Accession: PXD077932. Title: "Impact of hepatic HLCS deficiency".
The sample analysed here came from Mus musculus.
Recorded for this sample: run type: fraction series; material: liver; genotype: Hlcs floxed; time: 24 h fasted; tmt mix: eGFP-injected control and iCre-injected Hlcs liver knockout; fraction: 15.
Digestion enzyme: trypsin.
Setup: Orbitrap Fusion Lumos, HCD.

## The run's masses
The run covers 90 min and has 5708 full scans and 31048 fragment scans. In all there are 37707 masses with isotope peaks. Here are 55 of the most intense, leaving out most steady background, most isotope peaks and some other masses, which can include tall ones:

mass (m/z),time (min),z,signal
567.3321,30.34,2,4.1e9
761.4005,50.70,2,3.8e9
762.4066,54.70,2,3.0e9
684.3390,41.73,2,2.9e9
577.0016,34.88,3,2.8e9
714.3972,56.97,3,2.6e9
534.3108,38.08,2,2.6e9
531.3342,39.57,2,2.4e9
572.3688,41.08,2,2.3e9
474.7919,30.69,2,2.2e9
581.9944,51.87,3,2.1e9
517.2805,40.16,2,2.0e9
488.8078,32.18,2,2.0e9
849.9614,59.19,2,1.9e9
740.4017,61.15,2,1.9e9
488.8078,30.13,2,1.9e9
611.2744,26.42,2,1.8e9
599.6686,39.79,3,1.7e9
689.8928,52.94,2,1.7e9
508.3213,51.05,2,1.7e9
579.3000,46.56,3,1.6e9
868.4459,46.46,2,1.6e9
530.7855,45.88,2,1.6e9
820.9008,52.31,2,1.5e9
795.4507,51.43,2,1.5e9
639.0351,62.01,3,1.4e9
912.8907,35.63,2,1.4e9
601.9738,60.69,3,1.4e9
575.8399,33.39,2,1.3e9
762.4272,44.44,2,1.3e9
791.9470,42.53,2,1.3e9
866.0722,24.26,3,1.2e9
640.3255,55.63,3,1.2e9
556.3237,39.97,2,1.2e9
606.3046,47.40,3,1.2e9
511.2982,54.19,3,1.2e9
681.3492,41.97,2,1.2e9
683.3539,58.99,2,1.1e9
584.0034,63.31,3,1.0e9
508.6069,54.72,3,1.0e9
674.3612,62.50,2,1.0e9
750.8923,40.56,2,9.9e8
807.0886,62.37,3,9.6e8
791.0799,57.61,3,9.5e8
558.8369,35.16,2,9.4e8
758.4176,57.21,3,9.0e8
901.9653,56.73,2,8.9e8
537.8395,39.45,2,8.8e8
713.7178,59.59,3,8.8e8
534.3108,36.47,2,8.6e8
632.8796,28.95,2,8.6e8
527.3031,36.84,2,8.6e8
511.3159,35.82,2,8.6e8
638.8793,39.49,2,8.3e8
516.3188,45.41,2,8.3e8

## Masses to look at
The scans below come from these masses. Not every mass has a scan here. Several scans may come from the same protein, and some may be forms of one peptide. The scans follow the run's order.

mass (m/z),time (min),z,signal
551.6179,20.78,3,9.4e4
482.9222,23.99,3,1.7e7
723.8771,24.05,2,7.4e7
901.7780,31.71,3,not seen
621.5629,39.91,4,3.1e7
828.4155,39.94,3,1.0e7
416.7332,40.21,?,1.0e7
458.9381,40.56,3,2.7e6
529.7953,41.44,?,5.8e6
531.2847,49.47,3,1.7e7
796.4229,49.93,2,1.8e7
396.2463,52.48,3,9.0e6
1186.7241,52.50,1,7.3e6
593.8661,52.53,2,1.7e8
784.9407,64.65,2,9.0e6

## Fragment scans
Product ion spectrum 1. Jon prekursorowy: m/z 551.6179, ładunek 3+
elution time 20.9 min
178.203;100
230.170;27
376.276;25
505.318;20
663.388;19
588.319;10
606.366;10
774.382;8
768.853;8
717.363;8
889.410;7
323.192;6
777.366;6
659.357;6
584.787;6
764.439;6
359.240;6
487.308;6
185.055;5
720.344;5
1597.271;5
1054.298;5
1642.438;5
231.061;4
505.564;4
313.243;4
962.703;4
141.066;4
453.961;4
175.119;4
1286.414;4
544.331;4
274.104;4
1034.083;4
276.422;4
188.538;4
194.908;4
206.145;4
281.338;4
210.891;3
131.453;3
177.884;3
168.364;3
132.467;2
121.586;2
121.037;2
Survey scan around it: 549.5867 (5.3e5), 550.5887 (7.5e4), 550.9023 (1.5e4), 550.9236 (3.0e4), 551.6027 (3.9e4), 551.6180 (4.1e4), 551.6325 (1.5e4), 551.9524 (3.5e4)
Plausible peptides: {"DDK[+229.1629]EGDTGTEK[+229.1629]": "firm"}
Ion assignments: 230.170 [intact tag]; 376.276 [y1]; 505.318 [y2]; 663.388 [y4]; 588.319 [b3]; 606.366 [y3]; 774.382 [b5]; 717.363 [b4]; 889.410 [b6]; 323.192 [y4-18^2]; 659.357 [internal-DK[+229.1629]EG]; 764.439 [y5]; 487.308 [y2-18]; 231.061 [b2]; 544.331 [internal-K[+229.1629]EG]; 274.104 [internal-GDT]

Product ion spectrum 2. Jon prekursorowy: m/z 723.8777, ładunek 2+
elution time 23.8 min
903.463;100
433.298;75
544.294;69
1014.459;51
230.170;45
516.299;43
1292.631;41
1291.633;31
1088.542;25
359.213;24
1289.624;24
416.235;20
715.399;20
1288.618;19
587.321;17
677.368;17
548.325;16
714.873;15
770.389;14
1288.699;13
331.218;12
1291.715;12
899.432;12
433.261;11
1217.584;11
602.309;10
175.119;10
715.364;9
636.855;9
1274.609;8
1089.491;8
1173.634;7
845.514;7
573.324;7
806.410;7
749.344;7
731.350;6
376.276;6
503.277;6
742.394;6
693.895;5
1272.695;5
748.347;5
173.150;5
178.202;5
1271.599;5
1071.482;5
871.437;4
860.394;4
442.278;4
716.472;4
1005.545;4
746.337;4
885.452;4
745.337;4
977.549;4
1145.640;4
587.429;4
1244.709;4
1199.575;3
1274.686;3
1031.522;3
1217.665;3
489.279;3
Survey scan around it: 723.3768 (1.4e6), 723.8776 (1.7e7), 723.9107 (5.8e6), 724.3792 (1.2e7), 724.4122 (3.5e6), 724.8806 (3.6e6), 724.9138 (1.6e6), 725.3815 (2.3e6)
Plausible peptides: {"[+229.1629]-EGQPEEDGK[+229.1629]": "firm"}
Ion assignments: 903.463 [y6]; 433.298 [y2]; 544.294 [b3]; 1014.459 [b7]; 230.170 [intact tag]; 516.299 [a3]; 1088.542 [y8]; 359.213 [b1]; 416.235 [b2]; 677.368 [y4]; 548.325 [y3]; 714.873 [prec-18^2]; 770.389 [b5]; 331.218 [a1]; 899.432 [b6]; 715.364 [prec-17^2]; 806.410 [y5]; 376.276 [y1]; 742.394 [a5]; 1071.482 [b8]; 871.437 [a6]; 885.452 [y6-18]; 1031.522 [y7]

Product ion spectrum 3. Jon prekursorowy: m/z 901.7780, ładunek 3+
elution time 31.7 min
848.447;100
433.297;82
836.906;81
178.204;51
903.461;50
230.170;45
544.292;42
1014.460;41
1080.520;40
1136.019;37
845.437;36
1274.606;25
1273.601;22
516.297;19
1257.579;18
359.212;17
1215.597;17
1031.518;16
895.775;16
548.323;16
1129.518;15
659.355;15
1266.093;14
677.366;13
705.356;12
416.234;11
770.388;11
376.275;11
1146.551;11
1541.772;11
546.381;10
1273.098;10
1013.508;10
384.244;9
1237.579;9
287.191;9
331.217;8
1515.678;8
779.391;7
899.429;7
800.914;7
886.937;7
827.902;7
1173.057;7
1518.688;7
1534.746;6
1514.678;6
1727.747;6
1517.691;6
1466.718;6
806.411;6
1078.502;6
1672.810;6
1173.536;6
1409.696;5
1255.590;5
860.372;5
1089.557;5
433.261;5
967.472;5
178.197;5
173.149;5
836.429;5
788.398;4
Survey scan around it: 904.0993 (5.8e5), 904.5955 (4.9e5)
Compared with scan 2, this peptide measures about 1256.57 Da heavier. Recurring here: that scan's b7, y1, y2, y3, y4, y5, y6 and y7.
Plausible peptides: {"[+229.1629]-EGQPEEDGK[+229.1629]EDQPEEDGK[+229.1629]": "firm"}
Ion assignments: 433.297 [y2]; 836.906 [b11^2]; 903.461 [y6]; 230.170 [intact tag]; 544.292 [b3]; 1014.460 [b7]; 1080.520 [y15^2]; 1136.019 [b16^2]; 845.437 [y11^2]; 516.297 [a3]; 1257.579 [y9-18]; 359.212 [b1]; 1031.518 [y7]; 895.775 [prec-18^3]; 548.323 [y3]; 1129.518 [y8-17]; 659.355 [y4-18]; 677.366 [y4]; 416.234 [b2]; 770.388 [b5]; 376.275 [y1]; 1146.551 [y8]; 1013.508 [y7-18]; 331.217 [a1]; 779.391 [b10^2]; 899.429 [b6]; 827.902 [b11-18^2]; 1173.057 [y17^2]; 806.411 [y5]; 1078.502 [b15^2]; 1672.810 [b11]; 967.472 [y13^2]; 836.429 [y11-18^2]; 788.398 [y5-18]

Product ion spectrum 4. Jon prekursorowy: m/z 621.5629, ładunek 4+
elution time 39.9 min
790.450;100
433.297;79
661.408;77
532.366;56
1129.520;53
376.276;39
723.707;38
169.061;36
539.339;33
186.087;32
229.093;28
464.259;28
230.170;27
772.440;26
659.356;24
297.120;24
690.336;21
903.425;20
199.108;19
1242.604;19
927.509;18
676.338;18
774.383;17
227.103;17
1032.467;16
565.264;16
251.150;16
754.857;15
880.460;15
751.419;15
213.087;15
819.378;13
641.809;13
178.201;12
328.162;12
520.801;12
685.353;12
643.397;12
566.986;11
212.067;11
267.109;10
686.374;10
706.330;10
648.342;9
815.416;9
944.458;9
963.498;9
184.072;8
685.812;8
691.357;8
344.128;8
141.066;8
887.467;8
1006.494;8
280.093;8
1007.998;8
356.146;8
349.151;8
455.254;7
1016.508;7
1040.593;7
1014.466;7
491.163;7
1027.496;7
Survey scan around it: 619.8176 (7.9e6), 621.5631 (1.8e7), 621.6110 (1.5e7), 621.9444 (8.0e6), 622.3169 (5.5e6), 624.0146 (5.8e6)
Plausible peptides: {"EGQPEEDGK[+229.1629]EDLHEEVGK[+229.1629]": "firm"}
Ion assignments: 790.450 [y5]; 433.297 [y2]; 661.408 [y4]; 532.366 [y3]; 376.276 [y1]; 723.707 [y15^3]; 169.061 [b2-18]; 186.087 [internal-GQ]; 464.259 [y6^2]; 230.170 [intact tag]; 772.440 [y5-18]; 659.356 [internal-EDGK[+229.1629]]; 297.120 [b3-18]; 199.108 [internal-PE-28]; 927.509 [y6]; 227.103 [internal-PE]; 565.264 [b13^3]; 251.150 [internal-LH]; 520.801 [y7^2]; 643.397 [y4-18]; 566.986 [y11^3]; 267.109 [internal-HE]; 648.342 [y13^3]; 963.498 [y13-17^2]; 691.357 [y14^3]; 356.146 [internal-PEE]; 455.254 [y6-18^2]; 1040.593 [y7]

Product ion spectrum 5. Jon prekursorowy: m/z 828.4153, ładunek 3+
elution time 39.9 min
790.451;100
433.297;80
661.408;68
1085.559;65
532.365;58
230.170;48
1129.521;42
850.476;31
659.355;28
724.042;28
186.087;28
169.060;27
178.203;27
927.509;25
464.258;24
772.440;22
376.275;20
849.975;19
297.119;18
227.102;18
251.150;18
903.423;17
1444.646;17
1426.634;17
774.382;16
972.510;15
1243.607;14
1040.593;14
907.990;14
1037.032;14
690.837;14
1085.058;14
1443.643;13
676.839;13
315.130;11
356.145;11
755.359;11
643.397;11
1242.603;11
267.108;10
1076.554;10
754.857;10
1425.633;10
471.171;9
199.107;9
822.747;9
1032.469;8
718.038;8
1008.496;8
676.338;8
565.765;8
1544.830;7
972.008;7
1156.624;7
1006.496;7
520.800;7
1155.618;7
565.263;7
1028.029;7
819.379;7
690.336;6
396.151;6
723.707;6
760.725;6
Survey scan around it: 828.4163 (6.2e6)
The same neutral mass as scan 4, at another charge and at about the same time. Shared peaks include that scan's y3, y4, y5, y6, y6^2, y7, y7^2 and y15^3.
Plausible peptides: {"EGQPEEDGK[+229.1629]EDLHEEVGK[+229.1629]": "firm"}
Ion assignments: 790.451 [y5]; 433.297 [y2]; 661.408 [y4]; 532.365 [y3]; 230.170 [intact tag]; 850.476 [y11^2+i]; 659.355 [internal-EDGK[+229.1629]]; 186.087 [internal-GQ]; 169.060 [b2-18]; 927.509 [y6]; 464.258 [y6^2]; 772.440 [y5-18]; 376.275 [y1]; 849.975 [y11^2]; 297.119 [b3-18]; 227.102 [internal-PE]; 251.150 [internal-LH]; 1444.646 [b11+i]; 972.510 [y13^2+i]; 1040.593 [y7]; 1085.058 [y15^2]; 1443.643 [b11]; 315.130 [b3]; 356.145 [internal-PEE]; 643.397 [y4-18]; 267.108 [internal-HE]; 1076.554 [y15-17^2]; 1425.633 [b11-18]; 471.171 [internal-PEED]; 199.107 [internal-PE-28]; 822.747 [prec-17^3]; 972.008 [y13^2]; 1156.624 [y8+i]; 520.800 [y7^2]; 1155.618 [y8]; 396.151 [internal-HEE]; 723.707 [y15^3]

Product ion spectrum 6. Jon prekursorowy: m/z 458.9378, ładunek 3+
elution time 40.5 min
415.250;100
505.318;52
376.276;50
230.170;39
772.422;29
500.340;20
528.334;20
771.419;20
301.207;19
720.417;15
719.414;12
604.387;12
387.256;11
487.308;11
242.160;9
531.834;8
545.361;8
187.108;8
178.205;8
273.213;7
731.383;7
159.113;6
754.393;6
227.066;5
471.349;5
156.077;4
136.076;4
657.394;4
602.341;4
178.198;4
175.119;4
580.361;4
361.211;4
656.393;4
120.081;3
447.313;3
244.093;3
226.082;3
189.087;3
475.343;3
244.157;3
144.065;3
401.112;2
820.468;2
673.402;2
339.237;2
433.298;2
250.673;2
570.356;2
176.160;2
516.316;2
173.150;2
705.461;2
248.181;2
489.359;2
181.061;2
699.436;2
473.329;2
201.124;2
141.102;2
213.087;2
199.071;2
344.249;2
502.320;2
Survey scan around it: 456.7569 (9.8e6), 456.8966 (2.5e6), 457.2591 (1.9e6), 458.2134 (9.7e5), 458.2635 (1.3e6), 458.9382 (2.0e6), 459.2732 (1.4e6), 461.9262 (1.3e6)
Plausible peptides: {"[+229.1629]-ANIQDVEK[+229.1629]": "firm"}
Ion assignments: 415.250 [b2]; 505.318 [y2]; 376.276 [y1]; 230.170 [intact tag]; 500.340 [a3]; 528.334 [b3]; 771.419 [b5]; 301.207 [b1]; 719.414 [y4]; 604.387 [y3]; 387.256 [a2]; 487.308 [y2-18]; 273.213 [a1]; 754.393 [b5-17]; 656.393 [b4]; 244.093 [internal-QD]; 244.157 [y2-18^2]

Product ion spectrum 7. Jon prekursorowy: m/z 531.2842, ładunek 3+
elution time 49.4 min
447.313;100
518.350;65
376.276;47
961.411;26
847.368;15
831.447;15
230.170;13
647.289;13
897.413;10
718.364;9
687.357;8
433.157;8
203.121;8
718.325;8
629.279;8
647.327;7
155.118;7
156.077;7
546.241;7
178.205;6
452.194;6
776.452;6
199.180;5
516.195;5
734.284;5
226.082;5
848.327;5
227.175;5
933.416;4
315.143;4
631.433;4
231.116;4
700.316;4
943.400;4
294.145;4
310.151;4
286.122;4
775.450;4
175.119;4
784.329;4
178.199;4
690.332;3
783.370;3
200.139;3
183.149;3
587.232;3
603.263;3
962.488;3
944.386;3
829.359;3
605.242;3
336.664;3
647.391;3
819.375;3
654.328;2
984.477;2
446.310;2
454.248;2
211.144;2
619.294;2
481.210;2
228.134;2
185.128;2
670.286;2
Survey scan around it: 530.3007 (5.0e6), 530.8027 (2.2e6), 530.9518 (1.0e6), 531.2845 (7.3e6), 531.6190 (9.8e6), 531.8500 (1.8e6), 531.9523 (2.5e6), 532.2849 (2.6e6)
Plausible peptides: {"LPMGM[+15.9949]TAENLAAK[+229.1629]": "tentative", "LPM[+15.9949]GMTAENLAAK[+229.1629]": "tentative"}
The site of the modification is ambiguous.
Ion assignments (best match): 447.313 [y2]; 518.350 [y3]; 376.276 [y1]; 961.411 [b9]; 847.368 [b8]; 230.170 [intact tag]; 647.289 [b6]; 897.413 [b9-64]; 433.157 [internal-PMGM[+15.9949]]; 718.325 [b7]; 629.279 [b6-18]; 546.241 [b5]; 933.416 [a9]; 631.433 [y4]; 700.316 [b7-18]; 943.400 [b9-18]; 286.122 [internal-PMG]; 690.332 [a7]; 783.370 [b8-64]; 200.139 [internal-NL-28]; 183.149 [a2]; 944.386 [b9-17]; 829.359 [b8-18]; 605.242 [internal-PMGM[+15.9949]TA]; 819.375 [a8]; 654.328 [b7-64]; 211.144 [b2]; 619.294 [a6]; 228.134 [internal-NL]; 185.128 [internal-LA]

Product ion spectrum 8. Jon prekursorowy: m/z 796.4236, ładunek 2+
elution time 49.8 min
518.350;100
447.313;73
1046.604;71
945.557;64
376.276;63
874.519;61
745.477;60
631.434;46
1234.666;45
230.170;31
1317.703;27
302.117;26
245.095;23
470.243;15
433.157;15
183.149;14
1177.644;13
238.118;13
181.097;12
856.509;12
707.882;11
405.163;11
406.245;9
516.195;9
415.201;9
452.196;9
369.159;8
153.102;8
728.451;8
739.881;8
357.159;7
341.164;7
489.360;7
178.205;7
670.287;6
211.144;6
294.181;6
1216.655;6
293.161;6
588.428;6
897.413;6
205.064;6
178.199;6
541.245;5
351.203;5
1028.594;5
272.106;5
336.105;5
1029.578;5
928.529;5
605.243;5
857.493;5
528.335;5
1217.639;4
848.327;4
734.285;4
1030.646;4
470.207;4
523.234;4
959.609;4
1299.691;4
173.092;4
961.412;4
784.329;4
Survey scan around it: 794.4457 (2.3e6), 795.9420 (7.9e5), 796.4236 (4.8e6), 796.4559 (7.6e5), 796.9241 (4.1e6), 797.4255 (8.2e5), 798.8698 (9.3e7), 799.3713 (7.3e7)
Plausible peptides: {"LPM[+15.9949]GMTAENLAAK[+229.1629]": "firm"}
Ion assignments: 518.350 [y3]; 447.313 [y2]; 1046.604 [y8]; 945.557 [y7]; 376.276 [y1]; 874.519 [y6]; 745.477 [y5]; 631.434 [y4]; 1234.666 [y10]; 230.170 [intact tag]; 1317.703 [y11-64]; 302.117 [internal-PM[+15.9949]G]; 245.095 [internal-PM[+15.9949]]; 433.157 [internal-PM[+15.9949]GM]; 183.149 [a2]; 1177.644 [y9]; 856.509 [y6-18]; 707.882 [y12-64^2]; 415.201 [b4]; 728.451 [y5-17]; 739.881 [y12^2]; 211.144 [b2]; 294.181 [b3-64]; 1216.655 [y10-18]; 897.413 [b9-64]; 205.064 [internal-M[+15.9949]G]; 351.203 [b4-64]; 1028.594 [y8-18]; 336.105 [internal-M[+15.9949]GM]; 1029.578 [y8-17]; 928.529 [y7-17]; 605.243 [internal-PM[+15.9949]GMTA]; 857.493 [y6-17]; 1217.639 [y10-17]; 173.092 [internal-TA]; 961.412 [b9]

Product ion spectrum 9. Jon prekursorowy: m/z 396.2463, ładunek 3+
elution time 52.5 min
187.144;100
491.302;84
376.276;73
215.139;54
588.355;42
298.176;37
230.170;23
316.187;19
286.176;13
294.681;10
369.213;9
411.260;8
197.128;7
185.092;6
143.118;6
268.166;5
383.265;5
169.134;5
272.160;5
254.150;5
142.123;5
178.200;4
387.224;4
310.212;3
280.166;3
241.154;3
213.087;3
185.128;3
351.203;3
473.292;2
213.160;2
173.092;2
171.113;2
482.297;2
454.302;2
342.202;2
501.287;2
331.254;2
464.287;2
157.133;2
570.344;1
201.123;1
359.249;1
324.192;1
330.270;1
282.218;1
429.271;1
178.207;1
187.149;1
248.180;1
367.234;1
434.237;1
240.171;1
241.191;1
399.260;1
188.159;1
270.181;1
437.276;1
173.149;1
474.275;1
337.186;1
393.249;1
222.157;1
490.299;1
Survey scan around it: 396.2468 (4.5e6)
Plausible peptides: {"TITIAVPDK[+229.1629]": "firm"}
Ion assignments: 187.144 [a2]; 491.302 [y2]; 376.276 [y1]; 215.139 [b2]; 588.355 [y3]; 298.176 [b3-18]; 230.170 [intact tag]; 316.187 [b3]; 286.176 [internal-TIA]; 294.681 [y3^2]; 411.260 [b4-18]; 197.128 [b2-18]; 185.092 [internal-PD-28]; 143.118 [internal-AV-28]; 268.166 [internal-AVP]; 213.087 [internal-PD]; 185.128 [internal-IA]; 473.292 [y2-18]; 171.113 [internal-AV]; 482.297 [b5-18]; 157.133 [internal-IA-28]; 570.344 [y3-18]; 359.249 [y1-17]; 429.271 [b4]; 399.260 [internal-ITIA]; 474.275 [y2-17]

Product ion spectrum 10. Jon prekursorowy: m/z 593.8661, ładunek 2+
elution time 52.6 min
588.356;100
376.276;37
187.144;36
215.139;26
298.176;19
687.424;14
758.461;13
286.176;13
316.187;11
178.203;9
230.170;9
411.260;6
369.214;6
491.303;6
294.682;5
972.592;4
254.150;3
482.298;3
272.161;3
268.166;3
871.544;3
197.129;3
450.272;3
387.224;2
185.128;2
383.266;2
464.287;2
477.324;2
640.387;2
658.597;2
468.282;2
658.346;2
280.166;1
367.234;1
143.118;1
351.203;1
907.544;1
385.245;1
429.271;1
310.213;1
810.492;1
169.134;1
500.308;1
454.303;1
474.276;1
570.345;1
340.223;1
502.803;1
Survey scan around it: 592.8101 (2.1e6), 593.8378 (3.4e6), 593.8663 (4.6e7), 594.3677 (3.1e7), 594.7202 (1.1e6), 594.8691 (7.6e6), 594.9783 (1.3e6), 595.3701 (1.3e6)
The same neutral mass as scan 9, at another charge and at about the same time. Recurring here: scan 9's b2, b3, b4, y1, y2 and y3.
Plausible peptides: {"TITIAVPDK[+229.1629]": "firm"}
Ion assignments: 588.356 [y3]; 376.276 [y1]; 187.144 [a2]; 215.139 [b2]; 298.176 [b3-18]; 687.424 [y4]; 758.461 [y5]; 286.176 [internal-TIA]; 316.187 [b3]; 230.170 [intact tag]; 411.260 [b4-18]; 491.303 [y2]; 972.592 [y7]; 482.298 [b5-18]; 268.166 [internal-AVP]; 871.544 [y6]; 197.129 [b2-18]; 185.128 [internal-IA]; 385.245 [internal-TIAV]; 429.271 [b4]; 500.308 [b5]; 474.276 [y2-17]; 570.345 [y3-18]

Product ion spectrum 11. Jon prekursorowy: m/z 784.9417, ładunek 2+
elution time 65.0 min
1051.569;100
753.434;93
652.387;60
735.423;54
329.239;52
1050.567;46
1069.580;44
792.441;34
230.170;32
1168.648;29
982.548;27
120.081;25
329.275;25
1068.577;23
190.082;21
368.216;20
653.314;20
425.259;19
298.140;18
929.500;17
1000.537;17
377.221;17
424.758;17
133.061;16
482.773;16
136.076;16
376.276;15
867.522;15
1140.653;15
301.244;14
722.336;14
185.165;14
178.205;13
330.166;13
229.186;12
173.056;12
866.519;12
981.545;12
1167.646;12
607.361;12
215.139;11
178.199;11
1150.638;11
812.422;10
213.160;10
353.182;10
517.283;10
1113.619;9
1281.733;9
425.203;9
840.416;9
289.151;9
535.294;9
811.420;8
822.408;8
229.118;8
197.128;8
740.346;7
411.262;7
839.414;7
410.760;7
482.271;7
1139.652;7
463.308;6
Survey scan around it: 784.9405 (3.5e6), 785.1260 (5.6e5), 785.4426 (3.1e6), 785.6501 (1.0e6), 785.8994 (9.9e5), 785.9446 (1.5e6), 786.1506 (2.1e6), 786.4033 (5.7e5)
Plausible peptides: {"[+229.1629]-VPPETIDSVIVGN": "firm"}
Ion assignments: 753.434 [b5]; 652.387 [b4]; 735.423 [b5-18]; 329.239 [b1]; 1050.567 [b8-18]; 230.170 [intact tag]; 1068.577 [b8]; 190.082 [y2]; 653.314 [internal-PPETID]; 133.061 [y1]; 301.244 [a1]; 330.166 [internal-TID]; 173.056 [y2-17]; 866.519 [b6]; 981.545 [b7]; 1167.646 [b9]; 425.203 [internal-PPET]; 289.151 [y3]; 1139.652 [a9]

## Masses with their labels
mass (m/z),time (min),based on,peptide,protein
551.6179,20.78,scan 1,DDK[+229.1629]EGDTGTEK[+229.1629],Hmgn5
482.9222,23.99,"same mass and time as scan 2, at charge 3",[+229.1629]-EGQPEEDGK[+229.1629],Hmgn5
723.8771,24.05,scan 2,[+229.1629]-EGQPEEDGK[+229.1629],Hmgn5
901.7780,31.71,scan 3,[+229.1629]-EGQPEEDGK[+229.1629]EDQPEEDGK[+229.1629],Hmgn5
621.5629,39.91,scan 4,EGQPEEDGK[+229.1629]EDLHEEVGK[+229.1629],Hmgn5
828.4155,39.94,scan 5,EGQPEEDGK[+229.1629]EDLHEEVGK[+229.1629],Hmgn5
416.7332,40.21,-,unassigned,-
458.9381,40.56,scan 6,[+229.1629]-ANIQDVEK[+229.1629],Hmgn5
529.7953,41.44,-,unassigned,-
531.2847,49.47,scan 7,LPMGM[+15.9949]TAENLAAK[+229.1629] (site uncertain),Acaa2
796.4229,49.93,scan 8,LPM[+15.9949]GMTAENLAAK[+229.1629],Acaa2
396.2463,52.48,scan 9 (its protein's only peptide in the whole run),TITIAVPDK[+229.1629],Lamp2 (rests on one peptide)
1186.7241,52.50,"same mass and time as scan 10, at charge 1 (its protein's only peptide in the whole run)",TITIAVPDK[+229.1629],Lamp2 (rests on one peptide)
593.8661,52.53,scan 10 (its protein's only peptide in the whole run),TITIAVPDK[+229.1629],Lamp2 (rests on one peptide)
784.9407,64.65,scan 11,[+229.1629]-VPPETIDSVIVGN,Acaa2

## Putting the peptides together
- Scans 1, 2, 3, 4, 5 and 6: 5 peptides of High mobility group nucleosome-binding domain-containing protein 5 (Hmgn5, Q9JL35). These scans cover residues 127-134, 200-210, 237-254 and 309-326 of its 406 residues.
- Scans 7, 8 and 11: 2 peptides of 3-ketoacyl-CoA thiolase, mitochondrial (Acaa2, Q8BWT1). These scans cover residues 46-58 and 159-171 of its 397 residues.